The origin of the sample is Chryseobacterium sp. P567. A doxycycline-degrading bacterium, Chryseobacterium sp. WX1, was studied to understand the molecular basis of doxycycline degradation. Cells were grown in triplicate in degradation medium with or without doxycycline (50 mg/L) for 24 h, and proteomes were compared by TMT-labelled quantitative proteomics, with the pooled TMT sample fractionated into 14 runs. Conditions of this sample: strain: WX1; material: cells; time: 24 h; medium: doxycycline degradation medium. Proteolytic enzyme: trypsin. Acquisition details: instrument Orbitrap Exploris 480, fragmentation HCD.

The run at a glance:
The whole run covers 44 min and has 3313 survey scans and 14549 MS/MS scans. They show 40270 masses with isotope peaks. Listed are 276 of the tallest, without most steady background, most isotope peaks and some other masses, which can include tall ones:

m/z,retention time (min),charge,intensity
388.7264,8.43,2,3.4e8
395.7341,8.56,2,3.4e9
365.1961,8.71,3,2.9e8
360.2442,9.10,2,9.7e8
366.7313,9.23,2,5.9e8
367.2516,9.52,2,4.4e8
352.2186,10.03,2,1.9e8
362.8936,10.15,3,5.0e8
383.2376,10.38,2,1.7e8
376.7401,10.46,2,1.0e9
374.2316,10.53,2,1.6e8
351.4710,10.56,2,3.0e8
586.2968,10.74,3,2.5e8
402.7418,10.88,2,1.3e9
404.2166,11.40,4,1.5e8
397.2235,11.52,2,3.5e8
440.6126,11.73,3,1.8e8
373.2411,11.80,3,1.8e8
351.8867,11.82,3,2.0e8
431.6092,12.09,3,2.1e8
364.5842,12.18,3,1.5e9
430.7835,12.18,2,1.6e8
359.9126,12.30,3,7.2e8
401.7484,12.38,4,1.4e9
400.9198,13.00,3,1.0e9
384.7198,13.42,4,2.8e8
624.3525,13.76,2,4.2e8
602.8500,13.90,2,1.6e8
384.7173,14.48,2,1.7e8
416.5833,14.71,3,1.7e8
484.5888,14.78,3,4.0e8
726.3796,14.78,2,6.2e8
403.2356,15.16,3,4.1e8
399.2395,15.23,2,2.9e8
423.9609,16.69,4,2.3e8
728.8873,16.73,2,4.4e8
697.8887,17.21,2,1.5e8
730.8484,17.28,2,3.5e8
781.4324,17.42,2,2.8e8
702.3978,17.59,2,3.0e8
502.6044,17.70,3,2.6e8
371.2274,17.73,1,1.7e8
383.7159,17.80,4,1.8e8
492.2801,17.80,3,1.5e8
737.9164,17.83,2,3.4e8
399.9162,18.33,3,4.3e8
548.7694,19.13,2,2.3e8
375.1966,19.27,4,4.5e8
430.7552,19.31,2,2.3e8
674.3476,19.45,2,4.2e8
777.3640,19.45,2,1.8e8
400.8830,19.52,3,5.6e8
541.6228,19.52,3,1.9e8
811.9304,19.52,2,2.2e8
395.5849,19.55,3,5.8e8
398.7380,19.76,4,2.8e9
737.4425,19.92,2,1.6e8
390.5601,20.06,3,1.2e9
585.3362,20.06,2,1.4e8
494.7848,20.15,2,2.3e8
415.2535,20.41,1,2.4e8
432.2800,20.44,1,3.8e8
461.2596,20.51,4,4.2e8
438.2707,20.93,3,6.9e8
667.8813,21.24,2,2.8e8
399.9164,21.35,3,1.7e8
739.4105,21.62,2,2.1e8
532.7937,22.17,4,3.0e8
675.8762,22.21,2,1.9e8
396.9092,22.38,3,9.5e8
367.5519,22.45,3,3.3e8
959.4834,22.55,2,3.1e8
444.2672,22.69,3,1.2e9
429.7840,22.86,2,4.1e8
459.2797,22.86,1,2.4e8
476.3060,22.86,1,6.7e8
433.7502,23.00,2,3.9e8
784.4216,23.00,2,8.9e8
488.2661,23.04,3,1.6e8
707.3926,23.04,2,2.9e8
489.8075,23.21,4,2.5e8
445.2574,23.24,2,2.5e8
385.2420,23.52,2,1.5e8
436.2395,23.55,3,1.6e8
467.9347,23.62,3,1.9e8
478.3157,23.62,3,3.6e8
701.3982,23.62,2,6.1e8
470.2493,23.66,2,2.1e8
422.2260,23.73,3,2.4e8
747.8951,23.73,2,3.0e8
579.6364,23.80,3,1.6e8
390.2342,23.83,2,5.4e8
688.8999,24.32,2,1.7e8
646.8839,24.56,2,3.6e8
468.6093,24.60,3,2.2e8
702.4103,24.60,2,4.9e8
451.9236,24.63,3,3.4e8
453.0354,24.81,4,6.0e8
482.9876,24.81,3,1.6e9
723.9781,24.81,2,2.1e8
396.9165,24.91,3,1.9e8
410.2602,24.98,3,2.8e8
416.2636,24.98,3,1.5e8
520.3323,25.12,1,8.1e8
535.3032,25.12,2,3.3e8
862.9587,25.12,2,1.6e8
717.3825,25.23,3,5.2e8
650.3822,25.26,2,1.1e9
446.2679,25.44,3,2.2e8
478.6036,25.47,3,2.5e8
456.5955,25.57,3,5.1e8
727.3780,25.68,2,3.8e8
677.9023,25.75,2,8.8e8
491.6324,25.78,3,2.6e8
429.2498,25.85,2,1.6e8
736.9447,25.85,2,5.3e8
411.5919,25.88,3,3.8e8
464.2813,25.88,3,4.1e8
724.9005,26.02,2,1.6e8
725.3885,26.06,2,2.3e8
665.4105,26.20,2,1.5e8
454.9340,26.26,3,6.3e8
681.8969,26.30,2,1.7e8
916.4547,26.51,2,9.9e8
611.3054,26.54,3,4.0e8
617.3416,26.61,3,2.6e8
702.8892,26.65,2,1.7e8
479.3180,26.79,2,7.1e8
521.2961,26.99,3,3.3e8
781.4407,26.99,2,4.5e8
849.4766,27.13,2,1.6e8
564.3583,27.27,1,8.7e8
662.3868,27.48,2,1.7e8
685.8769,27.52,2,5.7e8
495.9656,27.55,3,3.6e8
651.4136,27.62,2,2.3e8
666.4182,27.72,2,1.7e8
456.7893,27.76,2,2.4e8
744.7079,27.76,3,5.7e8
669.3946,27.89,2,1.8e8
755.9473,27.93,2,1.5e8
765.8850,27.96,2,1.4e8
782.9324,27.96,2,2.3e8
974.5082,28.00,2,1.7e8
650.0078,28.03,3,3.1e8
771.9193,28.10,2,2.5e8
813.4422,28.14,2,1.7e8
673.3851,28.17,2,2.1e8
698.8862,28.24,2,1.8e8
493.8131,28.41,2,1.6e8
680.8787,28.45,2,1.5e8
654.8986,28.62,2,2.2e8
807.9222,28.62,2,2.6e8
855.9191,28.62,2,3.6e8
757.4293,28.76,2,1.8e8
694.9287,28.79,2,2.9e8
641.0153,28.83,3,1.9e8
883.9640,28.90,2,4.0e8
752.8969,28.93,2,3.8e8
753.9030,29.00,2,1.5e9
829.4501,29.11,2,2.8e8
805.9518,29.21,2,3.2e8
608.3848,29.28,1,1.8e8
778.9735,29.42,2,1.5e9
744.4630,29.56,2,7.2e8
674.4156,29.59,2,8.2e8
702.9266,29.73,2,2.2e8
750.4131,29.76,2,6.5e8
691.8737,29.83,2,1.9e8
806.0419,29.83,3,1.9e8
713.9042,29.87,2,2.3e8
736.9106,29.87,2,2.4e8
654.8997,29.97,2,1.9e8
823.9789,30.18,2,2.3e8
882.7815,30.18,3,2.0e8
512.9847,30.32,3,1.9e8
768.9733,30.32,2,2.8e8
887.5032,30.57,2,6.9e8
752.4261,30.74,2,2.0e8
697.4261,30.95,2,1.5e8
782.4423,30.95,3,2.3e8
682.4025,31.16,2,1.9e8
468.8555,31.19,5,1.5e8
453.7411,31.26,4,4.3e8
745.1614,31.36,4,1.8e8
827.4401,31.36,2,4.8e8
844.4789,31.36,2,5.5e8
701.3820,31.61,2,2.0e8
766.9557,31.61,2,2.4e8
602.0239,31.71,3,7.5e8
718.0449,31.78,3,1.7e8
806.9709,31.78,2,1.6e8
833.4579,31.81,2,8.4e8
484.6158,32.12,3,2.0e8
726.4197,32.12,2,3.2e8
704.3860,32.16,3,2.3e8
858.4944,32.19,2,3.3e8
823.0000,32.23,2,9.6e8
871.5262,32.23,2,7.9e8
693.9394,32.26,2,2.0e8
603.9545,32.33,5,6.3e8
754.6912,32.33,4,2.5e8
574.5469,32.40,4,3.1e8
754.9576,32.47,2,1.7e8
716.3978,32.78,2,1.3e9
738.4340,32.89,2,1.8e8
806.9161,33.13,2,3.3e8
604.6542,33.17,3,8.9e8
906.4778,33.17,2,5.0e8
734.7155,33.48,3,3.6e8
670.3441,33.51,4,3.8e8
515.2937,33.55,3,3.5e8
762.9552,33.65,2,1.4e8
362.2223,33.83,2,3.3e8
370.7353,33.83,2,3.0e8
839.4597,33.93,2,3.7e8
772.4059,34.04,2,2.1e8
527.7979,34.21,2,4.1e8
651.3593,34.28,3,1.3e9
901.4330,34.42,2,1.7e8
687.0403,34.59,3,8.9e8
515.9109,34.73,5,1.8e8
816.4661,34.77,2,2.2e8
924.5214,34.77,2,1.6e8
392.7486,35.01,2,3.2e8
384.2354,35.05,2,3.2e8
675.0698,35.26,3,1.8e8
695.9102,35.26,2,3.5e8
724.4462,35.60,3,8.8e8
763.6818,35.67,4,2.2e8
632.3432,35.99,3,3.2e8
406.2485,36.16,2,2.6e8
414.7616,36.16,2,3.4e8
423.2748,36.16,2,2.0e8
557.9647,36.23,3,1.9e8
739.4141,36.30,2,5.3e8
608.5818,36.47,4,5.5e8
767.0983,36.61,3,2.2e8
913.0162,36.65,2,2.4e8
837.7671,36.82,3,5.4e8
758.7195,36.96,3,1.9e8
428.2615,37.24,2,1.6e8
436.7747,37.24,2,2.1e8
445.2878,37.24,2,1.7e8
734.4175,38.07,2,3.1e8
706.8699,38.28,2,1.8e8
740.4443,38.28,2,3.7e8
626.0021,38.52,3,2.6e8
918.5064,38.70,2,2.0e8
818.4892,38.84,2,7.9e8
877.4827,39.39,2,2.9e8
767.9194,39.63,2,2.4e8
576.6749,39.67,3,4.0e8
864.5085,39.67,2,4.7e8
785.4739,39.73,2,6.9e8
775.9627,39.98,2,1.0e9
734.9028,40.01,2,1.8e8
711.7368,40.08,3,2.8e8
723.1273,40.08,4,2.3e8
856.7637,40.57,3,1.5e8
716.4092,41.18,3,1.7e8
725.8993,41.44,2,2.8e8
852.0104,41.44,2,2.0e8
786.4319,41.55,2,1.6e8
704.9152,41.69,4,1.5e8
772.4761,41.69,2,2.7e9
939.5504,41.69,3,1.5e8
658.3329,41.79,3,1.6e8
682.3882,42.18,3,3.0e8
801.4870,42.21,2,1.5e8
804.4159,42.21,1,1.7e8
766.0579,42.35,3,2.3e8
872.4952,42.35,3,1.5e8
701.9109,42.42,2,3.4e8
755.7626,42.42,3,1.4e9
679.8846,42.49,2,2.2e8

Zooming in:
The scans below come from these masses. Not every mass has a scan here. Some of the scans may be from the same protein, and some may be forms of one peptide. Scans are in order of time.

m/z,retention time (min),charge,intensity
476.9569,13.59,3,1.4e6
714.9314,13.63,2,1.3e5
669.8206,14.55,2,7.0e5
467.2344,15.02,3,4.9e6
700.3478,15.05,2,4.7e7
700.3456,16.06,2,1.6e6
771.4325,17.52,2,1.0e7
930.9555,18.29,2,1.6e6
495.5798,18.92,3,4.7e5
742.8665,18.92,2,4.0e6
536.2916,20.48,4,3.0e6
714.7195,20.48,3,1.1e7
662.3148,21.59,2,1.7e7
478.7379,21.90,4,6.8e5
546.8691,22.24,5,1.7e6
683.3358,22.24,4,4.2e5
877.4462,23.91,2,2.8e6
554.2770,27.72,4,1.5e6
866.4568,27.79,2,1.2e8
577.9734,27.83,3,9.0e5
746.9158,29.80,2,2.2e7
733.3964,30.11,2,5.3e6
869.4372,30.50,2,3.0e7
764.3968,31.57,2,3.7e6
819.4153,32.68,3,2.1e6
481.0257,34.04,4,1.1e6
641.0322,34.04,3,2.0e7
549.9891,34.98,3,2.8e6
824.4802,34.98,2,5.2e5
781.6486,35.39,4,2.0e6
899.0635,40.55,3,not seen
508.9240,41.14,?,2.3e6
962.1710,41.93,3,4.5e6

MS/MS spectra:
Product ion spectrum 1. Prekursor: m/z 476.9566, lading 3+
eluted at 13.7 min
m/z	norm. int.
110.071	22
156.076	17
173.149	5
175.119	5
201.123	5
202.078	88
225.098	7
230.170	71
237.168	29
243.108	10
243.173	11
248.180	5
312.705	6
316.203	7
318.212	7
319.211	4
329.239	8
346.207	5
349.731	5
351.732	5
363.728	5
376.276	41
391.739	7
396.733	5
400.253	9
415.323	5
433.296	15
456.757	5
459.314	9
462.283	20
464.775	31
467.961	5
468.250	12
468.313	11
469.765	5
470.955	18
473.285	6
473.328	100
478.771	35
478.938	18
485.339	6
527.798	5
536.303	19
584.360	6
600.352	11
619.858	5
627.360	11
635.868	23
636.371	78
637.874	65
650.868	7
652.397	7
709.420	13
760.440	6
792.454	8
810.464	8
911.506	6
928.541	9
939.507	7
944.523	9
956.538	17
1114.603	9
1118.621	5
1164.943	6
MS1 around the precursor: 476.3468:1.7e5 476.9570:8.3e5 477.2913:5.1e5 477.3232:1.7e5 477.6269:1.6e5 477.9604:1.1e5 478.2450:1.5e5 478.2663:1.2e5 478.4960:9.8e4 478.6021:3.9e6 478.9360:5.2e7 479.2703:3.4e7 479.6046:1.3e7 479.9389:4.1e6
Assignment: (+229.16)-VRPSGTEPK(+229.16)
Reliability: secure, 99%
Could also be: nothing close
Matched peaks: y1 376.276, y2 473.328, y2²⁺ 237.168, y5 760.440, y7 944.523, b1 329.239, b2 485.339, b2²⁺ 243.173, b5²⁺ 363.728, b7 956.538, b7²⁺ 478.771, y3-H2O 584.360, b2-NH3 468.313, b4-NH3 652.397, b5-NH3 709.420, b6-NH3 810.464, b7-NH3 939.507, b7-H2O²⁺ 469.765, a7 928.541, p-H2O³⁺ 470.955, tag ion 230.170

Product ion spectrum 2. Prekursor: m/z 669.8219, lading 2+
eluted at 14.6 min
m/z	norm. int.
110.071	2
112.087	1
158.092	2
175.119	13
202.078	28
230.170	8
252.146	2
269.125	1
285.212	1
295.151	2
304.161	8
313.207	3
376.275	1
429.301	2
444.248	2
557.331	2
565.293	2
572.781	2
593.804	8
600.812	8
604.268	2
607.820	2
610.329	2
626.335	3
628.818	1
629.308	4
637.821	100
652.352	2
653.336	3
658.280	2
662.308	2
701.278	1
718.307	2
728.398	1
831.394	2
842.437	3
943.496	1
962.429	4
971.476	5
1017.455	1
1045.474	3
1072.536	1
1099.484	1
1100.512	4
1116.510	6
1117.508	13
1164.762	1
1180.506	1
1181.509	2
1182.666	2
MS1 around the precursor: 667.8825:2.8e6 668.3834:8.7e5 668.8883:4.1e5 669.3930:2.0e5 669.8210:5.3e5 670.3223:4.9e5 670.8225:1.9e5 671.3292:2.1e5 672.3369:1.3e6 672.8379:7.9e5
Assignment: (+229.16)-M(+15.99)MINGNEER
Reliability: probable, 85%
Could also be: nothing close
Matched peaks: y1 175.119, y2 304.161, y5 604.268, y6 718.307, y7 831.394, y8 962.429, y1-NH3 158.092, y6-NH3 701.278, b2-CH4SO 444.248, b3-CH4SO 557.331, b5-CH4SO 728.398, b6-CH4SO 842.437, b7-CH4SO 971.476, p-CH4SO²⁺ 637.821, immonium R-NH3 112.087, tag ion 230.170

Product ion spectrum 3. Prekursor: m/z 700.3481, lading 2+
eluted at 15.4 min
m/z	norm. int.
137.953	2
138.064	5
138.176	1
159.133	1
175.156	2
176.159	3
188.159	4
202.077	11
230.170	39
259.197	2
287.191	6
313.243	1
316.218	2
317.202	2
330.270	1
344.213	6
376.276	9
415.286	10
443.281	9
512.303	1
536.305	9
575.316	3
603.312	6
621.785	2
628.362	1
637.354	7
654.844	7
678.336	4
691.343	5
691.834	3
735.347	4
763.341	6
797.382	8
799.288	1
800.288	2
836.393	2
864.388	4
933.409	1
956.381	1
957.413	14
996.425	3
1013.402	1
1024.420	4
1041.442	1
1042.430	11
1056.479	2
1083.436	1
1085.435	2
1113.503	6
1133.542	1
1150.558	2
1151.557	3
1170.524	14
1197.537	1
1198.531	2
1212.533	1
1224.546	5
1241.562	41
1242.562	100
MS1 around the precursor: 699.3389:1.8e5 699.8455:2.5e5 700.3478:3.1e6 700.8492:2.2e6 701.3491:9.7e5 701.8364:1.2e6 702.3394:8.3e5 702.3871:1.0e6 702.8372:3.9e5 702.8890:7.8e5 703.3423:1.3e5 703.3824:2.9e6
Assignment: (+229.16)-GGVC(+57.02)C(+57.02)TC(+57.02)K(+229.16)
Reliability: secure, 99%
Could also be: nothing close
Matched peaks: y1 376.276, y2 536.305, y3 637.354, y4 797.382, y5 957.413, y6 1056.479, y7 1113.503, b1 287.191, b2 344.213, b3 443.281, b4 603.312, b5 763.341, b6 864.388, b7 1024.420, a1 259.197, a2 316.218, a3 415.286, a4 575.316, a5 735.347, a6 836.393, a7 996.425, p-H2O²⁺ 691.343, p-NH3²⁺ 691.834, tag ion 230.170

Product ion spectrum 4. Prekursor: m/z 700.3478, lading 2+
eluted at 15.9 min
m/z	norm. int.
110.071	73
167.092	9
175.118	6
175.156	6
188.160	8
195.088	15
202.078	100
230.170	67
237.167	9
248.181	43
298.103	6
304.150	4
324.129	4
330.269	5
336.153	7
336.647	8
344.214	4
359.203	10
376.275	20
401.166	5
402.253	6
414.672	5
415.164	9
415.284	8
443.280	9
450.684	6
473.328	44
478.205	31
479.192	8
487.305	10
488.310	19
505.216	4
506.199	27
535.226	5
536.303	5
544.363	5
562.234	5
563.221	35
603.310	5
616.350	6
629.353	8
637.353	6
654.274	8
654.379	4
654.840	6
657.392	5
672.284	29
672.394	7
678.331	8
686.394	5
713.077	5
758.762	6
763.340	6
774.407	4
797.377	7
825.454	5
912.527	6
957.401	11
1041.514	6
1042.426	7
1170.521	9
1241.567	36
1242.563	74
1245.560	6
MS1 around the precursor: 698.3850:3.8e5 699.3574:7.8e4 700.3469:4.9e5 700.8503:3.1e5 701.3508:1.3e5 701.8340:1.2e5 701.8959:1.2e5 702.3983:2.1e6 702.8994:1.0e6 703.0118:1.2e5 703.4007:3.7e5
The same precursor as scan 3. Recurring here: scan 3's b2, b3, b4, b5, y1, y2, y3 and y4.
Assignment: (+229.16)-GGVC(+57.02)C(+57.02)TC(+57.02)K(+229.16)
Reliability: probable, 90%
Could also be: nothing close
Matched peaks: y1 376.275, y2 536.303, y3 637.353, y4 797.377, b2 344.214, b3 443.280, b4 603.310, b5 763.340, a3 415.284, tag ion 230.170

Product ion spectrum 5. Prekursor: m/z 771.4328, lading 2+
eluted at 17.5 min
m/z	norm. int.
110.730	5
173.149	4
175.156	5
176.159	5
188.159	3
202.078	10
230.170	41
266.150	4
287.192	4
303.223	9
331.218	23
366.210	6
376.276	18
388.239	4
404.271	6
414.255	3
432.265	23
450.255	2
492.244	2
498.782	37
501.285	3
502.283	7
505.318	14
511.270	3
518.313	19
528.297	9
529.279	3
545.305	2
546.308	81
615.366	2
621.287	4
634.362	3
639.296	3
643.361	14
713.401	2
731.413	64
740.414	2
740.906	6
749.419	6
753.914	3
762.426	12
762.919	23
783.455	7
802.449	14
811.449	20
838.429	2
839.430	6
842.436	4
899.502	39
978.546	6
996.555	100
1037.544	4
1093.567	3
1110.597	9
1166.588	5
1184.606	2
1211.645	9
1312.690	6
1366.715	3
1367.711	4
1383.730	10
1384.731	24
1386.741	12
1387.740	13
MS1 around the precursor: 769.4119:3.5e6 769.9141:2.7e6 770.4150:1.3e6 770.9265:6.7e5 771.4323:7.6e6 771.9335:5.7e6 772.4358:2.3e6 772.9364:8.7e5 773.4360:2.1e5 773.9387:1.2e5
Assignment: (+229.16)-TTNPPAPEEK(+229.16)
Reliability: secure, 99%
Could also be: nothing close
Matched peaks: y1 376.276, y2 505.318, y3 634.362, y4 731.413, y5 802.449, y6 899.502, y6²⁺ 450.255, y7 996.555, y7²⁺ 498.782, y8 1110.597, y9 1211.645, b1 331.218, b2 432.265, b3 546.308, b4 643.361, b5 740.414, b6 811.449, b8 1037.544, b9 1166.588, y4-H2O 713.401, y7-H2O 978.546, y8-NH3 1093.567, b2-H2O 414.255, b3-H2O 528.297, b3-NH3 529.279, a1 303.223, a2 404.271, a3 518.313, a4 615.366, a6 783.455, p-H2O²⁺ 762.426, p-NH3²⁺ 762.919, internal-PPA 266.150, internal-PPAPE 492.244, internal-PPAPEE 621.287, tag ion 230.170

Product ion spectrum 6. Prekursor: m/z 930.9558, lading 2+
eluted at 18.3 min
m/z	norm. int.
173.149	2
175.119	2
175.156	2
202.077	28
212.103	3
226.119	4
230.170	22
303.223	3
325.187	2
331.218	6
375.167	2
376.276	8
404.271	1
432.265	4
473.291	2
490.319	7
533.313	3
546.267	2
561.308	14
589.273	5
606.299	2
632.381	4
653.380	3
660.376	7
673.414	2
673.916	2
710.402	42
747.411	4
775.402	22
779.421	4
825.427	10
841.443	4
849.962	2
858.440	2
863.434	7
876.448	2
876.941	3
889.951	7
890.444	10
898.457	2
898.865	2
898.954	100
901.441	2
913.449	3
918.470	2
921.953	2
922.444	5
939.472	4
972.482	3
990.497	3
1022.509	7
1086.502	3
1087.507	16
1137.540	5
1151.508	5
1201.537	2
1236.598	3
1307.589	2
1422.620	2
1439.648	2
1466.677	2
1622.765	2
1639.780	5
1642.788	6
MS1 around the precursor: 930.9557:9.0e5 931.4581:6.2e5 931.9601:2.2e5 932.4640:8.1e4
Assignment: (+229.16)-TTEVDM(+15.99)NN(+0.98)GYNK(+229.16)
Reliability: secure, 99%
Could also be: nothing close
Matched peaks: y1 376.276, y2 490.319, y3 653.380, y4 710.402, y5 825.427, y6 939.472, y7 1086.502, y8 1201.537, b1 331.218, b2 432.265, b3 561.308, b4 660.376, b5 775.402, b6 922.444, b8 1151.508, y2-NH3 473.291, y7-CH4SO 1022.509, y8-CH4SO 1137.540, y9-CH4SO 1236.598, b6-CH4SO 858.440, b7-CH4SO 972.482, b8-CH4SO 1087.507, b10-CH4SO 1307.589, a1 303.223, a2 404.271, a3 533.313, a4 632.381, a5 747.411, p-CH4SO²⁺ 898.954, p-H2O²⁺ 921.953, tag ion 230.170

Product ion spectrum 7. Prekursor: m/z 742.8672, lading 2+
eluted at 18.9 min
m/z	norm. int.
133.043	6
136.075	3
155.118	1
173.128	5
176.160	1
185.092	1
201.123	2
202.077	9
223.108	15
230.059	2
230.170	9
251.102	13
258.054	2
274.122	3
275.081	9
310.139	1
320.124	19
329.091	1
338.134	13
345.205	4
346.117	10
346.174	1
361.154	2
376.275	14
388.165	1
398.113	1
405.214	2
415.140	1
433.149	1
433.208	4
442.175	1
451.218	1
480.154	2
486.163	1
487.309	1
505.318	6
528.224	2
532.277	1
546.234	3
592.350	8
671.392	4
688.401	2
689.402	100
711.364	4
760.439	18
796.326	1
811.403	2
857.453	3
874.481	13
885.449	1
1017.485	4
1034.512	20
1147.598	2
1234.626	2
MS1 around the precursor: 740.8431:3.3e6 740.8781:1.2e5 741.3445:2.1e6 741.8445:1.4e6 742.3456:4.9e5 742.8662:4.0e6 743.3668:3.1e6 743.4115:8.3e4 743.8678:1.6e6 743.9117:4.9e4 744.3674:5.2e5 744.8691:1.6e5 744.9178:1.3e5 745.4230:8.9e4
Assignment: SYSIC(+57.02)NAPSEK(+229.16)
Reliability: secure, 99%
Could also be: nothing close
Matched peaks: y1 376.275, y2 505.318, y3 592.350, y4 689.402, y5 760.439, y6 874.481, y7 1034.512, y8 1147.598, y9 1234.626, b2 251.102, b3 338.134, b4 451.218, b7 796.326, y2-H2O 487.309, y4-H2O 671.392, y6-NH3 857.453, y7-NH3 1017.485, b3-H2O 320.124, b4-H2O 433.208, a2 223.108, a3 310.139, internal-SI-CO 173.128, internal-PS 185.092, internal-SI 201.123, internal-IC(+57.02) 274.122, internal-C(+57.02)N 275.081, internal-C(+57.02)NA 346.117, internal-SIC(+57.02) 361.154, internal-IC(+57.02)N 388.165, immonium C(cam) 133.043, immonium Y 136.075, tag ion 230.170

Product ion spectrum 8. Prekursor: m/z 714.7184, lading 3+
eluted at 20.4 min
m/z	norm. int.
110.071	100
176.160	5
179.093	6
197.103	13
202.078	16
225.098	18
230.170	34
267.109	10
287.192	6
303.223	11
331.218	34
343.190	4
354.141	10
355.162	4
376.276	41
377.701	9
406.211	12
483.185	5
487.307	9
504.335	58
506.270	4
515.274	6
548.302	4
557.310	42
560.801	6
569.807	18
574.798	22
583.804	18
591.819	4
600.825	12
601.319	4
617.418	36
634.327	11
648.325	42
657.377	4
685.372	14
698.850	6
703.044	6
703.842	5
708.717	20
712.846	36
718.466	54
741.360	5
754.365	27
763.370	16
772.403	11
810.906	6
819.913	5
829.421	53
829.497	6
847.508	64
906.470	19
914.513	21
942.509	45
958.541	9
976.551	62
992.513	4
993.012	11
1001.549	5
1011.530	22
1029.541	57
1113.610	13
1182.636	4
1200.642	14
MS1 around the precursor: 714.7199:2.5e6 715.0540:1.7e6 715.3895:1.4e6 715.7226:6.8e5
Assignment: (+229.16)-TPEQSGISHEETLQK(+229.16)
Reliability: secure, 99%
Could also be: nothing close
Matched peaks: y1 376.276, y2 504.335, y3 617.418, y4 718.466, y5 847.508, y6 976.551, y7 1113.610, y8 1200.642, y8²⁺ 600.825, y14²⁺ 906.470, b1 331.218, b3 557.310, b4 685.372, b5 772.403, b6 829.421, b7 942.509, b8 1029.541, b9²⁺ 583.804, b10²⁺ 648.325, b11²⁺ 712.846, b12²⁺ 763.370, b13²⁺ 819.913, y2-NH3 487.307, y5-H2O 829.497, y6-H2O 958.541, y7-H2O²⁺ 548.302, y8-H2O 1182.636, y8-H2O²⁺ 591.819, b8-H2O 1011.530, b9-H2O²⁺ 574.798, b11-H2O²⁺ 703.842, b12-H2O²⁺ 754.365, b13-H2O²⁺ 810.906, a1 303.223, a4 657.377, a7 914.513, a8 1001.549, p-H2O³⁺ 708.717, internal-SH-CO 197.103, internal-SH 225.098, internal-HE 267.109, internal-SHE 354.141, internal-PEQ 355.162, internal-SHEE 483.185, immonium H 110.071, tag ion 230.170

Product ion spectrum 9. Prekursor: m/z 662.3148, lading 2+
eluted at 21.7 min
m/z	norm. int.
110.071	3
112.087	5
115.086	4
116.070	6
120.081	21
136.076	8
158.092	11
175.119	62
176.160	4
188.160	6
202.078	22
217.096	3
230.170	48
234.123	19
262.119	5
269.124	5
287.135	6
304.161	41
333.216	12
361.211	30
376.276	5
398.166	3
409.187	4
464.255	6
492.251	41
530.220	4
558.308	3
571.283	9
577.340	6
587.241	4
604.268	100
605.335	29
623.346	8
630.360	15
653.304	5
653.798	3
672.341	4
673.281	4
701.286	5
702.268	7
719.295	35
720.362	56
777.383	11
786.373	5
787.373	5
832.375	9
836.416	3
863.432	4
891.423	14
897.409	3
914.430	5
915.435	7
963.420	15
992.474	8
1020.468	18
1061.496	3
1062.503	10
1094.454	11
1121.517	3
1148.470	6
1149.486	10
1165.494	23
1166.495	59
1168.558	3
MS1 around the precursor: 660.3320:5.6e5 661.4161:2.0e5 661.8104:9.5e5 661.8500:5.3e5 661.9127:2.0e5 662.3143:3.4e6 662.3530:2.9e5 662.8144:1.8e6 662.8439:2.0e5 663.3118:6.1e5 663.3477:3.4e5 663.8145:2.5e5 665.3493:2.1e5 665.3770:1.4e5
Relative to scan 2, the neutral mass is about 15.01 Da lighter. Recurring here: scan 2's y1, y2 and y5.
Assignment: (+229.16)-MMIN(+0.98)GNEER
Reliability: secure, 99%
Could also be: nothing close
Matched peaks: y1 175.119, y2 304.161, y5 604.268, y6 719.295, y7 832.375, y8 963.420, b1 361.211, b2 492.251, b3 605.335, b4 720.362, b5 777.383, b6 891.423, b7 1020.468, y1-NH3 158.092, y2-NH3 287.135, y4-NH3 530.220, y5-NH3 587.241, y6-H2O 701.286, y6-NH3 702.268, a1 333.216, a2 464.255, a3 577.340, a6 863.432, a7 992.474, p-H2O²⁺ 653.304, p-NH3²⁺ 653.798, immonium R-NH3 112.087, tag ion 230.170

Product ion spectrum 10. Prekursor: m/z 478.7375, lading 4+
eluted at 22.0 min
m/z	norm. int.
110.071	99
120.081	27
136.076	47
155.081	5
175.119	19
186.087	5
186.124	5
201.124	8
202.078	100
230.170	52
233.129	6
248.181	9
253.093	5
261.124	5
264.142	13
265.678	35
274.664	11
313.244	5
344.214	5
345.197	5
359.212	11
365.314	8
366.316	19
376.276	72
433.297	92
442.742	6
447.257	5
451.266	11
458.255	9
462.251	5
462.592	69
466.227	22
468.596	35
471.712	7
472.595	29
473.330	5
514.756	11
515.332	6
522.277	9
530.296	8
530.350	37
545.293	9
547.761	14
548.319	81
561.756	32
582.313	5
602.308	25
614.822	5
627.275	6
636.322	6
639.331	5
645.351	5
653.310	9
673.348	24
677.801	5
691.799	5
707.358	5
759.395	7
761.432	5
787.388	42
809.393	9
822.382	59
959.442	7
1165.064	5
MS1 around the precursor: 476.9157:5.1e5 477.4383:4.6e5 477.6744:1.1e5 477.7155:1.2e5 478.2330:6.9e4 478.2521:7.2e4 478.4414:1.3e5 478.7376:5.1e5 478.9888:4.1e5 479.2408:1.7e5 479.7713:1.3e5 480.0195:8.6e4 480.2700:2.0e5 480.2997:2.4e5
Assignment: (+229.16)-EYNADHYMEPGK(+229.16)
Reliability: secure, 99%
Could also be: nothing close
Matched peaks: y1 376.276, y2 433.297, y3 530.350, y3²⁺ 265.678, b1 359.212, b2 522.277, b3 636.322, b4 707.358, b5 822.382, b6 959.442, b7²⁺ 561.756, b8²⁺ 627.275, b9²⁺ 691.799, b6-NH3²⁺ 471.712, internal-PG 155.081, internal-NA 186.087, internal-DH 253.093, immonium H 110.071, immonium Y 136.076, tag ion 230.170

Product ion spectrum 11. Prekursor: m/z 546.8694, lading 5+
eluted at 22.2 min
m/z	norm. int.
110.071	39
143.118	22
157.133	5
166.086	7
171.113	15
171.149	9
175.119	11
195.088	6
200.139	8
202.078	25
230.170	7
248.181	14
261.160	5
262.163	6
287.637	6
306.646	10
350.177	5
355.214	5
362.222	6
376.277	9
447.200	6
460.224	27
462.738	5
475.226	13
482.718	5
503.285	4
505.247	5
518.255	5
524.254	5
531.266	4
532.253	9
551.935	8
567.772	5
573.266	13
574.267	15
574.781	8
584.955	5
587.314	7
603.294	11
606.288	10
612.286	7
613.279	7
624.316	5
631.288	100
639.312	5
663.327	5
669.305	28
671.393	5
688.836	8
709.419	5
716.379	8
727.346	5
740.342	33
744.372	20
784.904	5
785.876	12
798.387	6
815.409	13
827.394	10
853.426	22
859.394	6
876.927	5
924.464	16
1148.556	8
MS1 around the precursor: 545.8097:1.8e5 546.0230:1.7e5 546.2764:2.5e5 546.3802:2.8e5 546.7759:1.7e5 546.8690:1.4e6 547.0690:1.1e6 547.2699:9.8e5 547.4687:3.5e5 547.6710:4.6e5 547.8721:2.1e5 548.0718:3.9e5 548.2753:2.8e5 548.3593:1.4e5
Assignment: (+229.16)-DDNGLAVVM(+15.99)GHEVSHALAGHGNER
Reliability: secure, 99%
Could also be: nothing close
Matched peaks: y1 175.119, y4 475.226, y5 612.286, y5²⁺ 306.646, y6 669.305, y7 740.342, y8 853.426, y9 924.464, y9²⁺ 462.738, y10²⁺ 531.266, y11 1148.556, y11²⁺ 574.781, y12²⁺ 624.316, y13²⁺ 688.836, y14³⁺ 505.247, y15²⁺ 785.876, y15³⁺ 524.254, y16²⁺ 859.394, y16³⁺ 573.266, y17³⁺ 606.288, y18³⁺ 639.312, b2 460.224, b3 574.267, b4 631.288, b5 744.372, b6 815.409, y16-CH4SO²⁺ 827.394, b4-H2O 613.279, b5-NH3 727.346, b6-NH3 798.387, a4 603.294, a5 716.379, internal-GL-CO 143.118, internal-GL 171.113, internal-GH 195.088, immonium H 110.071, tag ion 230.170

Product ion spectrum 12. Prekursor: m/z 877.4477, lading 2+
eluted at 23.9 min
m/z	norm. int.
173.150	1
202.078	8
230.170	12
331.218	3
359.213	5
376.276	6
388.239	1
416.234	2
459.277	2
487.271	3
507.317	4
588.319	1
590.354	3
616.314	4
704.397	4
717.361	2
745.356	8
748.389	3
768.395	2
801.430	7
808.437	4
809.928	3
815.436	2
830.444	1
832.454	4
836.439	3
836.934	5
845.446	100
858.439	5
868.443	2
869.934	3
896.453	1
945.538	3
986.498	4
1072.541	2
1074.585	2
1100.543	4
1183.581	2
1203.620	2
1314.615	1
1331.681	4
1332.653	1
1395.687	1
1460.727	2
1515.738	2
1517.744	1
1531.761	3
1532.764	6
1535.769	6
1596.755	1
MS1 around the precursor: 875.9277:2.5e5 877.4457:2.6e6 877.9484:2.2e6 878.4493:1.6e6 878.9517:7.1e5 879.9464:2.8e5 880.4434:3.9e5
Assignment: (+229.16)-EGAEEIQNM(+15.99)MK(+229.16)
Reliability: secure, 98%
Could also be: nothing close
Matched peaks: y1 376.276, y2 507.317, y4 768.395, y5 896.453, y10 1395.687, b1 359.213, b2 416.234, b3 487.271, b4 616.314, b5 745.356, b6 858.439, b7 986.498, b8 1100.543, y3-CH4SO 590.354, y4-CH4SO 704.397, y5-CH4SO 832.454, y6-CH4SO 945.538, y7-CH4SO 1074.585, y8-CH4SO 1203.620, y10-CH4SO 1331.681, b9-CH4SO 1183.581, b10-CH4SO 1314.615, a1 331.218, a2 388.239, a3 459.277, a4 588.319, a5 717.361, a6 830.444, a8 1072.541, p-CH4SO²⁺ 845.446, p-H2O²⁺ 868.443, tag ion 230.170

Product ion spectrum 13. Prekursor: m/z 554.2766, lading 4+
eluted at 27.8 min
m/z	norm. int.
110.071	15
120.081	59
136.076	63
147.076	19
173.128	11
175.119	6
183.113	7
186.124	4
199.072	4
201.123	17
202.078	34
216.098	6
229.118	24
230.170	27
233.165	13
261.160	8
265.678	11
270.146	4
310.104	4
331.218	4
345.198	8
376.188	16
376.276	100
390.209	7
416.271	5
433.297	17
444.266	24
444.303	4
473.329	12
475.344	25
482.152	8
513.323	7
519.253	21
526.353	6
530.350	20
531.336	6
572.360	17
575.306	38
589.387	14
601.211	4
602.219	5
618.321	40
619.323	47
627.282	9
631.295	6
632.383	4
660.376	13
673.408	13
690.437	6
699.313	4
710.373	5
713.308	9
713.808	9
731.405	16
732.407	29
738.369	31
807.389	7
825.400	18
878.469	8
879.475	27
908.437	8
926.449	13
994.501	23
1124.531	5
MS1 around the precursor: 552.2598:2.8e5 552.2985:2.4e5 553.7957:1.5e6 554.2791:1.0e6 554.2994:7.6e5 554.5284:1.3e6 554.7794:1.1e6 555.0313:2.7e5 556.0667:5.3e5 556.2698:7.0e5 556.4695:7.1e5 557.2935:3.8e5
Against scan 10, the neutral mass is about 302.16 Da heavier. Shared peaks include that scan's y1, y2, y3 and y3²⁺. Moved by the same mass: scan 10's b5 to 1124.531 (b8 here).
Assignment: (+229.16)-TISEYN(+0.98)ADHYMEPGK(+229.16)
Reliability: probable, 95%
Could also be: nothing close
Matched peaks: y1 376.276, y2 433.297, y3 530.350, y3²⁺ 265.678, b1 331.218, b2 444.303, b3 531.336, b4 660.376, b8 1124.531, b9²⁺ 631.295, y2-NH3 416.271, b3-H2O 513.323, a4 632.383, immonium H 110.071, immonium Y 136.076, tag ion 230.170

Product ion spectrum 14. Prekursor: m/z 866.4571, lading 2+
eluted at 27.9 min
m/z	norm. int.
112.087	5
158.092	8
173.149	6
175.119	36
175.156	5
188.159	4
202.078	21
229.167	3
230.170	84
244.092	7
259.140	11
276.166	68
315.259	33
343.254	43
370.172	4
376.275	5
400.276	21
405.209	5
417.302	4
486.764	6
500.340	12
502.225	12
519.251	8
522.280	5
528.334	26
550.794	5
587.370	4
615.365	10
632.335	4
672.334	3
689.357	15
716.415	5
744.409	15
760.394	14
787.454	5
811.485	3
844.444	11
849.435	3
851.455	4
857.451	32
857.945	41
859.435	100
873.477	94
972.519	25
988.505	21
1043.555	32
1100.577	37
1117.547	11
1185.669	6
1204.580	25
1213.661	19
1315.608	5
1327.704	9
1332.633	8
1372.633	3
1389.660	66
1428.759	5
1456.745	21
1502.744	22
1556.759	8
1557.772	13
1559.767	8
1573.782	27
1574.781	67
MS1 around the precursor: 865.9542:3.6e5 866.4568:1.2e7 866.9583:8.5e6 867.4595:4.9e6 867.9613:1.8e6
Assignment: (+229.16)-LGQSEDLAGLNETR
Reliability: secure, 99%
Could also be: nothing close
Matched peaks: y1 175.119, y2 276.166, y3 405.209, y4 519.251, y5 632.335, y6 689.357, y7 760.394, y8 873.477, y9 988.505, y10 1117.547, y11 1204.580, y12 1332.633, y13 1389.660, b1 343.254, b2 400.276, b3 528.334, b4 615.365, b5 744.409, b6 859.435, b7 972.519, b8 1043.555, b9 1100.577, b10 1213.661, b11 1327.704, b12 1456.745, y1-NH3 158.092, y2-NH3 259.140, y4-NH3 502.225, y6-NH3 672.334, y12-NH3 1315.608, y13-NH3 1372.633, a1 315.259, a3 500.340, a4 587.370, a5 716.415, a10 1185.669, a12 1428.759, p-H2O²⁺ 857.451, p-NH3²⁺ 857.945, internal-NE 244.092, immonium R-NH3 112.087, tag ion 230.170

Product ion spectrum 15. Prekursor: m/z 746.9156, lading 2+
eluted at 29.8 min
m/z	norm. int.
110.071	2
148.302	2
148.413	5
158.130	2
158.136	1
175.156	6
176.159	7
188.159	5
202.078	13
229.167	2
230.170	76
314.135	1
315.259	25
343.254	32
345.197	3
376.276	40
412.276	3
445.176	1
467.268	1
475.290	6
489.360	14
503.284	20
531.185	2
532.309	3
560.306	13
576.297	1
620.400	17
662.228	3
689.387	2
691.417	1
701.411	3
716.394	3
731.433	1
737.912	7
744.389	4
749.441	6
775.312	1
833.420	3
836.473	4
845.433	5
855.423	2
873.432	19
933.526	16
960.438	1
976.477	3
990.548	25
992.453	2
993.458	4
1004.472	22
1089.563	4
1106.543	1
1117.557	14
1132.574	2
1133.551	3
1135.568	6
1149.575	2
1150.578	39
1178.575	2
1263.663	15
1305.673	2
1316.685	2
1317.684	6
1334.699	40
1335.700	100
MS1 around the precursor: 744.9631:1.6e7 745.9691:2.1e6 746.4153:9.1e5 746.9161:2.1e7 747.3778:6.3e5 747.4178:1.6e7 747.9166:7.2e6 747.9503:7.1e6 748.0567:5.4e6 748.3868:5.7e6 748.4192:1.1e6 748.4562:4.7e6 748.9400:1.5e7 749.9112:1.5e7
Assignment: (+229.16)-IC(+57.02)GPSEMIK(+229.16)
Reliability: secure, 99%
Could also be: nothing close
Matched peaks: y1 376.276, y2 489.360, y3 620.400, y4 749.441, y5 836.473, y6 933.526, y6²⁺ 467.268, y7 990.548, y8 1150.578, b1 343.254, b2 503.284, b3 560.306, b5 744.389, b6 873.432, b7 1004.472, b8 1117.557, y4-H2O 731.433, y8-H2O 1132.574, y8-NH3 1133.551, b6-H2O 855.423, a1 315.259, a2 475.290, a3 532.309, a5 716.394, a6 845.433, a7 976.477, a8 1089.563, p-H2O²⁺ 737.912, internal-PSE 314.135, internal-PSEM 445.176, tag ion 230.170

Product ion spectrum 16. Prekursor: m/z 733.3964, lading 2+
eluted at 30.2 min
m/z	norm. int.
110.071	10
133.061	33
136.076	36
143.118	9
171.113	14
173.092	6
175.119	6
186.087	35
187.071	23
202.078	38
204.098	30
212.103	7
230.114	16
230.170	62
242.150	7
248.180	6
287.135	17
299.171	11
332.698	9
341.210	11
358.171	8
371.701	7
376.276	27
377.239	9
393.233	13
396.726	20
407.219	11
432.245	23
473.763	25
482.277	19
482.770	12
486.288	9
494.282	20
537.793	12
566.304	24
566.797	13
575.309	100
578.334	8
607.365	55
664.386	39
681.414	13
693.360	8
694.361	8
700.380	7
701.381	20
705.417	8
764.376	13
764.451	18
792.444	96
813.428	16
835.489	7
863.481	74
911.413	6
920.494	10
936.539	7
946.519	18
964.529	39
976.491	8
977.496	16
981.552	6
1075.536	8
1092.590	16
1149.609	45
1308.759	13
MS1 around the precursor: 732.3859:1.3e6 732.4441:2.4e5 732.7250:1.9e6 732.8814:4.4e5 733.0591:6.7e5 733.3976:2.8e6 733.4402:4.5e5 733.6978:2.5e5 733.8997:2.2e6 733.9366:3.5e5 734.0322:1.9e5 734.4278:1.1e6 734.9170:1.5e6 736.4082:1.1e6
Assignment: (+229.16)-YTLGQATQGLAN
Reliability: secure, 99%
Could also be: nothing close
Matched peaks: y1 133.061, y2 204.098, b1 393.233, b2 494.282, b3 607.365, b4 664.386, b5 792.444, b6 863.481, b7 964.529, b8 1092.590, b9 1149.609, y2-H2O 186.087, y2-NH3 187.071, y3-H2O 299.171, b7-H2O 946.519, a5 764.451, a6 835.489, a7 936.539, internal-LG-CO 143.118, internal-LG 171.113, internal-AT 173.092, internal-TQ-H2O 212.103, internal-TQ 230.114, internal-GLA 242.150, internal-TQG 287.135, internal-GQAT 358.171, immonium Y 136.076, tag ion 230.170

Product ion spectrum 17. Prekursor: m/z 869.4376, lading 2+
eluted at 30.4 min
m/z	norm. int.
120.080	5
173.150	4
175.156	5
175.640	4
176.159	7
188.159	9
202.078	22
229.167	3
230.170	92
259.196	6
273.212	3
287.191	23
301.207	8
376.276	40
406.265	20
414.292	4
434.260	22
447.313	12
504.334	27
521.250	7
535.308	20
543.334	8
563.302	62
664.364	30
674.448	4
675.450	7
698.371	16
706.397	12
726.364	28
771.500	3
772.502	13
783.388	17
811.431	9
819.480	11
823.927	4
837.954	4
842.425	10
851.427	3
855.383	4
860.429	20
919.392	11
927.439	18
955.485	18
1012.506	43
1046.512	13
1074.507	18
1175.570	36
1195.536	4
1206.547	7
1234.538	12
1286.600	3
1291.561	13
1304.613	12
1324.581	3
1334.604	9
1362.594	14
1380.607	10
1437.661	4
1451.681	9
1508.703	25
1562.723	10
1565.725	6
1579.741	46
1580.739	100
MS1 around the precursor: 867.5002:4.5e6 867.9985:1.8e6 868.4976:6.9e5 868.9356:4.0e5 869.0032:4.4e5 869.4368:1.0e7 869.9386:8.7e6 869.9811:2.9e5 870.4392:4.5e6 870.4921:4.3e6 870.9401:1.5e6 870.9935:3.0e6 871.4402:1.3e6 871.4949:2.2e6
Assignment: (+229.16)-GFEYGSGFC(+57.02)GAK(+229.16)
Reliability: secure, 99%
Could also be: nothing close
Matched peaks: y1 376.276, y2 447.313, y3 504.334, y4 664.364, y5 811.431, y7 955.485, y8 1012.506, y9 1175.570, y10 1304.613, y11 1451.681, b1 287.191, b2 434.260, b3 563.302, b4 726.364, b5 783.388, b7 927.439, b8 1074.507, b9 1234.538, b10 1291.561, b11 1362.594, y6-NH3 851.427, y10-H2O 1286.600, a1 259.196, a2 406.265, a3 535.308, a4 698.371, a8 1046.512, a9 1206.547, a11 1334.604, p-H2O²⁺ 860.429, immonium F 120.080, tag ion 230.170

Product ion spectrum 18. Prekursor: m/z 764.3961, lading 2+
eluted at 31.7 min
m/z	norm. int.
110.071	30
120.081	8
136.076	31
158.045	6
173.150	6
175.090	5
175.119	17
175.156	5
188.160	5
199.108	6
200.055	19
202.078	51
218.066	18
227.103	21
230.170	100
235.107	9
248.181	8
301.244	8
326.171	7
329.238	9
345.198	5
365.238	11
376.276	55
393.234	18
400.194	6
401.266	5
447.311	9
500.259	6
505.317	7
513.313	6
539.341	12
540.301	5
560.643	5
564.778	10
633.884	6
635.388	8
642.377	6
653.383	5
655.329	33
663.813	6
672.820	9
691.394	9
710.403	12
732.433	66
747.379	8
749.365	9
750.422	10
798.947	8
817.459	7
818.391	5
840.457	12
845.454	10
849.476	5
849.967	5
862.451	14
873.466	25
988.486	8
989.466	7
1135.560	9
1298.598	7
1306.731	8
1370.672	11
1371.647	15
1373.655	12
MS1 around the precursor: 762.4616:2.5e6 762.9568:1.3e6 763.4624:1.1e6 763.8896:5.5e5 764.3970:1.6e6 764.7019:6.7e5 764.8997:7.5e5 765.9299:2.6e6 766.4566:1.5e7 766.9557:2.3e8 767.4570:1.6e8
Assignment: (+229.16)-YFDYGNYK(+229.16)
Reliability: secure, 99%
Could also be: nothing close
Matched peaks: y1 376.276, y2 539.341, y3 653.383, y4 710.403, y5 873.466, y6 988.486, y7 1135.560, b1 393.234, b2 540.301, b3 655.329, b4 818.391, a1 365.238, immonium F 120.081, immonium Y 136.076, tag ion 230.170

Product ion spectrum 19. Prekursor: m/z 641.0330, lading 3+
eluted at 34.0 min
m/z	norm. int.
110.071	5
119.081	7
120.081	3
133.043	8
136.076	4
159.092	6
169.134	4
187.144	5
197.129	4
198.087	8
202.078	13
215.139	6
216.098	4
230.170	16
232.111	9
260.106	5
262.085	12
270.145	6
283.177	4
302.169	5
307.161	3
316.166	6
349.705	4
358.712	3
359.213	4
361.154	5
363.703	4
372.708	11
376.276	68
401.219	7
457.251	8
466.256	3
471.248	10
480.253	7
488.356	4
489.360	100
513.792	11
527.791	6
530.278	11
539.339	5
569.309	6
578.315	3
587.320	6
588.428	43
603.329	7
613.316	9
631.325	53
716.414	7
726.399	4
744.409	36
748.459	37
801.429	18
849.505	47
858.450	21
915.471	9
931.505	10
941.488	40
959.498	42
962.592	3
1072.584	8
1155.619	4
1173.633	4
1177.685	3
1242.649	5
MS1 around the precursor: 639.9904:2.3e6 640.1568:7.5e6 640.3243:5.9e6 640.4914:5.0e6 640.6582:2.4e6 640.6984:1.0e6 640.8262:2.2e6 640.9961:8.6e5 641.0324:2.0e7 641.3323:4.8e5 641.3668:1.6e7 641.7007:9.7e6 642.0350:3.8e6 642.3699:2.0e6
Assignment: (+229.16)-EGNTIGGTITC(+57.02)VIK(+229.16)
Reliability: secure, 99%
Could also be: nothing close
Matched peaks: y1 376.276, y2 489.360, y3 588.428, y4 748.459, y5 849.505, y6 962.592, y9 1177.685, b1 359.213, b3 530.278, b4 631.325, b5 744.409, b6 801.429, b7 858.450, b8 959.498, b9 1072.584, b10 1173.633, b4-H2O 613.316, b5-H2O 726.399, b8-H2O 941.488, b10-H2O 1155.619, a4 603.329, a5 716.414, a8 931.505, internal-TI-CO 187.144, internal-TI-H2O 197.129, internal-NT-H2O 198.087, internal-TI 215.139, internal-NT 216.098, internal-C(+57.02)V-CO 232.111, internal-C(+57.02)V 260.106, internal-TC(+57.02) 262.085, internal-TC(+57.02)V 361.154, immonium C(cam) 133.043, tag ion 230.170

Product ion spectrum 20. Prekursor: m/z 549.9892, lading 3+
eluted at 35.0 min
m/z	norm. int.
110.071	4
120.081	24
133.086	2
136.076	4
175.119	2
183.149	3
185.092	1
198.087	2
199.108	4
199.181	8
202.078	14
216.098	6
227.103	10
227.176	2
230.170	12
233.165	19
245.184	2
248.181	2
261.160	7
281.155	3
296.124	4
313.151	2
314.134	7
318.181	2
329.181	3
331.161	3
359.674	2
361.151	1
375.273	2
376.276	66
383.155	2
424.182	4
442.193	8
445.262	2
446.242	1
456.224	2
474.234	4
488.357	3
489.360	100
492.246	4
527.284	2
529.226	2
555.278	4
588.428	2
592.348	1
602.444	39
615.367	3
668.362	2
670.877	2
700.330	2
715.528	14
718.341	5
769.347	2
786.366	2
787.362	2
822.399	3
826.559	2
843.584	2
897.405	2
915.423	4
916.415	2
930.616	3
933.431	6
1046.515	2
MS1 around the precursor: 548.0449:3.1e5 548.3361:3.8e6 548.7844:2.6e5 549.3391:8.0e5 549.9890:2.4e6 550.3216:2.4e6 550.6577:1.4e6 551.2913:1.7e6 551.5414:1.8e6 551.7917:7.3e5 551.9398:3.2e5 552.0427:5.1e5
Assignment: LFGSSPESQLIIK(+229.16)
Reliability: secure, 99%
Could also be: nothing close
Matched peaks: y1 376.276, y2 489.360, y2²⁺ 245.184, y3 602.444, y4 715.528, y5 843.584, y6 930.616, b2 261.160, b3 318.181, b5 492.246, b7 718.341, b9 933.431, b10 1046.515, y5-NH3 826.559, b5-H2O 474.234, b7-H2O 700.330, b8-H2O 787.362, b9-H2O 915.423, a2 233.165, internal-SP 185.092, internal-SQ-H2O 198.087, internal-PE-CO 199.108, internal-LI-CO 199.181, internal-SQ 216.098, internal-PE 227.103, internal-LI 227.176, internal-SPE-H2O 296.124, internal-SPE 314.134, internal-SQL 329.181, internal-PESQ 442.193, internal-PESQL 555.278, internal-PESQLI 668.362, immonium F 120.081, tag ion 230.170

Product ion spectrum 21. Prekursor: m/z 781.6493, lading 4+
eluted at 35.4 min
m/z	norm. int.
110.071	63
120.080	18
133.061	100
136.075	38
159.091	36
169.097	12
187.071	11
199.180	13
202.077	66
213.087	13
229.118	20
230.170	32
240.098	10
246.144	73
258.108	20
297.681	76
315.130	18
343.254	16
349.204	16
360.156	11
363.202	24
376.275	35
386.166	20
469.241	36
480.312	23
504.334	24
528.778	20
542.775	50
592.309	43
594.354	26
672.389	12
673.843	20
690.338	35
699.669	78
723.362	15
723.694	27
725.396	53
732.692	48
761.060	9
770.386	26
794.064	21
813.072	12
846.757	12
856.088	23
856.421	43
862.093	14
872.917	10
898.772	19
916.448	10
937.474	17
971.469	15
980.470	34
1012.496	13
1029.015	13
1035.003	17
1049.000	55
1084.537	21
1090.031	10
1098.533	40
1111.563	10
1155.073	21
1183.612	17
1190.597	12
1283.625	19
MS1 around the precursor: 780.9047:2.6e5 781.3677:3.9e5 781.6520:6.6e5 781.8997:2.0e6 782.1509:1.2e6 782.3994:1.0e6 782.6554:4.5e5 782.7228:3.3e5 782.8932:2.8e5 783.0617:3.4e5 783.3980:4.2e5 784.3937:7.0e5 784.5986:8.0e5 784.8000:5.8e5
Assignment: (+229.16)-IHNMPDFVYFNHSQHVIAGEQAIIN
Reliability: secure, 99%
Could also be: nothing close
Matched peaks: y1 133.061, y2 246.144, b1 343.254, b2 480.312, b3 594.354, b3²⁺ 297.681, b4 725.396, b4²⁺ 363.202, b6 937.474, b6²⁺ 469.241, b7 1084.537, b7²⁺ 542.775, b8 1183.612, b8²⁺ 592.309, b9²⁺ 673.843, b12²⁺ 872.917, b13²⁺ 916.448, b14²⁺ 980.470, b15²⁺ 1049.000, b15³⁺ 699.669, b16²⁺ 1098.533, b16³⁺ 732.692, b17²⁺ 1155.073, b17³⁺ 770.386, b18²⁺ 1190.597, b18³⁺ 794.064, b19³⁺ 813.072, b20²⁺ 1283.625, b20³⁺ 856.088, b21³⁺ 898.772, y2-NH3 229.118, b14-H2O²⁺ 971.469, b16-NH3²⁺ 1090.031, internal-GE 187.071, internal-PD 213.087, internal-EQ-H2O 240.098, internal-EQ 258.108, internal-GEQ 315.130, internal-PDF 360.156, internal-AGEQ 386.166, immonium H 110.071, immonium F 120.080, immonium Y 136.075, tag ion 230.170, b20³⁺ isotope 856.421

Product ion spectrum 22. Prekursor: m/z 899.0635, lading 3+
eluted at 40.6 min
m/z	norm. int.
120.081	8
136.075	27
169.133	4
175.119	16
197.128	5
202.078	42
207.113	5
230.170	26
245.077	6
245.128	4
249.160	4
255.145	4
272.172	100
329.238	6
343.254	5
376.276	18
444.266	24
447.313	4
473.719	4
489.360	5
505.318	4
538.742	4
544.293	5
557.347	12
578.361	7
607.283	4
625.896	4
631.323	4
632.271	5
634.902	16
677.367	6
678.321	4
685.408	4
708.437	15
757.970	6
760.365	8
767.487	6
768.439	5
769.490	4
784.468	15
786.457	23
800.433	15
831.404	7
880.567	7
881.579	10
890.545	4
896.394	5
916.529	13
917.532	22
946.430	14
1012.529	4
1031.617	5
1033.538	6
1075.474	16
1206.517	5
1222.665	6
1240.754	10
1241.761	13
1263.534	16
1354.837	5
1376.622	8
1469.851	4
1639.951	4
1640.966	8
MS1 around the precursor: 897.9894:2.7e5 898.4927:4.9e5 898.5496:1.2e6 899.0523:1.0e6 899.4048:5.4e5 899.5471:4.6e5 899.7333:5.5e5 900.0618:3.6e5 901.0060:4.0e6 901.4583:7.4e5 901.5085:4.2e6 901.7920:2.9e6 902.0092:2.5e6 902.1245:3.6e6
Assignment: (+229.16)-GQESEADEMGLYLM(+15.99)SMAGYDPR
Reliability: secure, 98%
Could also be: nothing close
Matched peaks: y1 175.119, y2 272.172, y5 607.283, y6 678.321, y8 896.394, b3 544.293, b4 631.323, b5 760.365, b6 831.404, b7 946.430, b8 1075.474, b9 1206.517, b10 1263.534, b11 1376.622, y2-NH3 255.145, immonium Y 136.075, tag ion 230.170

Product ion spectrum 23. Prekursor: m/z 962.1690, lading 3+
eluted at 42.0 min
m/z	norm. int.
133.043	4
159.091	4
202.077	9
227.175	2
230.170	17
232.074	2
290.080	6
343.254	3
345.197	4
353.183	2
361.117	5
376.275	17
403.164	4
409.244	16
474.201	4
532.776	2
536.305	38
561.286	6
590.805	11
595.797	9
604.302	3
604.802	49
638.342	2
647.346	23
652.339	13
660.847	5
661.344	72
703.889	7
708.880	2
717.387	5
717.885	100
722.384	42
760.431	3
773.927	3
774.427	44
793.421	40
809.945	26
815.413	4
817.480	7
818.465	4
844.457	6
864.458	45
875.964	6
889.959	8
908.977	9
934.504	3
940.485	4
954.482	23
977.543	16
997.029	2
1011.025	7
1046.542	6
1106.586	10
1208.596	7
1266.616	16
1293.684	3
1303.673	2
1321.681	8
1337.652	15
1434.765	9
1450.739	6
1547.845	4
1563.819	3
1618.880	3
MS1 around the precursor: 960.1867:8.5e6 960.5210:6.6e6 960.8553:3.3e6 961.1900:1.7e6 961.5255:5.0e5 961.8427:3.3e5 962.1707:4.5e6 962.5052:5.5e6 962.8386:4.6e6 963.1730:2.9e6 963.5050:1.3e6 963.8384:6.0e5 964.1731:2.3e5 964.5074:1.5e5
Assignment: (+229.16)-DK(+229.16)DSC(+57.02)GSILLAC(+57.02)EIAAWC(+57.02)K(+229.16)
Reliability: secure, 99%
Could also be: nothing close
Matched peaks: y1 376.275, y2 536.305, y3 722.384, y4 793.421, y5 864.458, y6 977.543, y7 1106.586, y8 1266.616, y9 1337.652, y10 1450.739, y11 1563.819, b1 345.197, b3 817.480, b3²⁺ 409.244, b5²⁺ 532.776, b6²⁺ 561.286, b7 1208.596, b7²⁺ 604.802, b8 1321.681, b8²⁺ 661.344, b9 1434.765, b9²⁺ 717.885, b10 1547.845, b10²⁺ 774.427, b11 1618.880, b11²⁺ 809.945, b12²⁺ 889.959, b13²⁺ 954.482, b14²⁺ 1011.025, b15²⁺ 1046.542, y3-NH3²⁺ 353.183, b7-H2O²⁺ 595.797, b8-H2O 1303.673, b8-H2O²⁺ 652.339, b9-H2O²⁺ 708.880, a8 1293.684, internal-IL 227.175, internal-AC(+57.02) 232.074, internal-C(+57.02)E 290.080, internal-AC(+57.02)E 361.117, internal-C(+57.02)EI 403.164, internal-LAC(+57.02)E 474.201, immonium C(cam) 133.043, immonium W 159.091, tag ion 230.170

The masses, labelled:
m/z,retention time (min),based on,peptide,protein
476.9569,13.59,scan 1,(+229.16)-VRPSGTEPK(+229.16),Phosphoglucomutase (A0A0N0IVM6)
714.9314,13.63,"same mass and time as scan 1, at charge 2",(+229.16)-VRPSGTEPK(+229.16),Phosphoglucomutase (A0A0N0IVM6)
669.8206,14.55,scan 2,(+229.16)-M(+15.99)MINGNEER,2Fe-2S iron-sulfur cluster binding domain-containing protein (A0A411DSN3)
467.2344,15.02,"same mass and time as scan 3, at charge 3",(+229.16)-GGVC(+57.02)C(+57.02)TC(+57.02)K(+229.16),2Fe-2S iron-sulfur cluster binding domain-containing protein (A0A411DSN3)
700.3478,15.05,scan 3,(+229.16)-GGVC(+57.02)C(+57.02)TC(+57.02)K(+229.16),2Fe-2S iron-sulfur cluster binding domain-containing protein (A0A411DSN3)
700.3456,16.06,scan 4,(+229.16)-GGVC(+57.02)C(+57.02)TC(+57.02)K(+229.16),2Fe-2S iron-sulfur cluster binding domain-containing protein (A0A411DSN3)
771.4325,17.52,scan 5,(+229.16)-TTNPPAPEEK(+229.16),C-type cytochrome (A0A411DRN9)
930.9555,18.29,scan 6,(+229.16)-TTEVDM(+15.99)NN(+0.98)GYNK(+229.16),C-type cytochrome (A0A411DRN9)
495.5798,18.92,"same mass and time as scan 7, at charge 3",SYSIC(+57.02)NAPSEK(+229.16),2Fe-2S iron-sulfur cluster binding domain-containing protein (A0A411DSN3)
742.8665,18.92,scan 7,SYSIC(+57.02)NAPSEK(+229.16),2Fe-2S iron-sulfur cluster binding domain-containing protein (A0A411DSN3)
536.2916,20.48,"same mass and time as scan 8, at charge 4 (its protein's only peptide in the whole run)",(+229.16)-TPEQSGISHEETLQK(+229.16),deoC (rests on one peptide)
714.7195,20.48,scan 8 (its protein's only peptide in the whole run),(+229.16)-TPEQSGISHEETLQK(+229.16),deoC (rests on one peptide)
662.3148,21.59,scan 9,(+229.16)-MMIN(+0.98)GNEER,2Fe-2S iron-sulfur cluster binding domain-containing protein (A0A411DSN3)
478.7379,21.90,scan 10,(+229.16)-EYNADHYMEPGK(+229.16),C-type cytochrome (A0A411DRN9)
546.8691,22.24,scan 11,(+229.16)-DDNGLAVVM(+15.99)GHEVSHALAGHGNER,M48 family peptidase (A0A411DP76)
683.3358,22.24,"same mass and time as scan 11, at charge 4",(+229.16)-DDNGLAVVM(+15.99)GHEVSHALAGHGNER,M48 family peptidase (A0A411DP76)
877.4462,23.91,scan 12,(+229.16)-EGAEEIQNM(+15.99)MK(+229.16),Phosphoglucomutase (A0A0N0IVM6)
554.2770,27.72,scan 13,(+229.16)-TISEYN(+0.98)ADHYMEPGK(+229.16),C-type cytochrome (A0A411DRN9)
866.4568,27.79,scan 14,(+229.16)-LGQSEDLAGLNETR,C-type cytochrome (A0A411DRN9)
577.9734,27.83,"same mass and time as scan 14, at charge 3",(+229.16)-LGQSEDLAGLNETR,C-type cytochrome (A0A411DRN9)
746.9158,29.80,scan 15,(+229.16)-IC(+57.02)GPSEMIK(+229.16),2Fe-2S iron-sulfur cluster binding domain-containing protein (A0A411DSN3)
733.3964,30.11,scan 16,(+229.16)-YTLGQATQGLAN,Phosphoglucomutase (A0A0N0IVM6)
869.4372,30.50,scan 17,(+229.16)-GFEYGSGFC(+57.02)GAK(+229.16),aroC
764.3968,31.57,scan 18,(+229.16)-YFDYGNYK(+229.16),Anthranilate synthase component 1 (A0A411DLS6)
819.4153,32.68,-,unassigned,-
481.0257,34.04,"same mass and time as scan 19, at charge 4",(+229.16)-EGNTIGGTITC(+57.02)VIK(+229.16),aroC
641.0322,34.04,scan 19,(+229.16)-EGNTIGGTITC(+57.02)VIK(+229.16),aroC
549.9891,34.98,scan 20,LFGSSPESQLIIK(+229.16),Anthranilate synthase component 1 (A0A411DLS6)
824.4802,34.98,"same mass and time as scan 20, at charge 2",LFGSSPESQLIIK(+229.16),Anthranilate synthase component 1 (A0A411DLS6)
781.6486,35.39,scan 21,(+229.16)-IHNMPDFVYFNHSQHVIAGEQAIIN,C-type cytochrome (A0A411DRN9)
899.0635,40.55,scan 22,(+229.16)-GQESEADEMGLYLM(+15.99)SMAGYDPR,M48 family peptidase (A0A411DP76)
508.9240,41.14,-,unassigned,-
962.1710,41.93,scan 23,(+229.16)-DK(+229.16)DSC(+57.02)GSILLAC(+57.02)EIAAWC(+57.02)K(+229.16),Phosphoglucomutase (A0A0N0IVM6)

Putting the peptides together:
- Scans 1, 12, 16 and 23: 4 peptides of Phosphoglucomutase (AOB46_12755, A0A0N0IVM6, Chryseobacterium indologenes). These scans cover residues 63-74, 406-424, 457-467 and 525-533 of its 571 residues.
- Scans 2, 3, 4, 7, 9 and 15: 4 peptides of 2Fe-2S iron-sulfur cluster binding domain-containing protein (EU348_20020, A0A411DSN3, Chryseobacterium indologenes). These scans cover residues 46-54, 56-66, 218-226 and 310-317 of its 361 residues.
- Scans 5, 6, 10, 13, 14 and 21: 6 peptides of C-type cytochrome (EU348_18220, A0A411DRN9, Chryseobacterium indologenes). These scans cover residues 124-133, 181-194, 285-299, 336-360 and 405-416 of its 452 residues.
- Scans 11 and 22: 2 peptides of M48 family peptidase (EU348_13420, A0A411DP76, Chryseobacterium indologenes). These scans cover residues 126-149 and 194-215 of its 268 residues.
- Scans 17 and 19: 2 peptides of Chorismate synthase (aroC, A0A411DKH2, Chryseobacterium indologenes). These scans cover residues 199-212 and 242-253 of its 356 residues.
- Scans 18 and 20: 2 peptides of Anthranilate synthase component 1 (EU348_09005, A0A411DLS6, Chryseobacterium indologenes). These scans cover residues 260-280 of its 474 residues.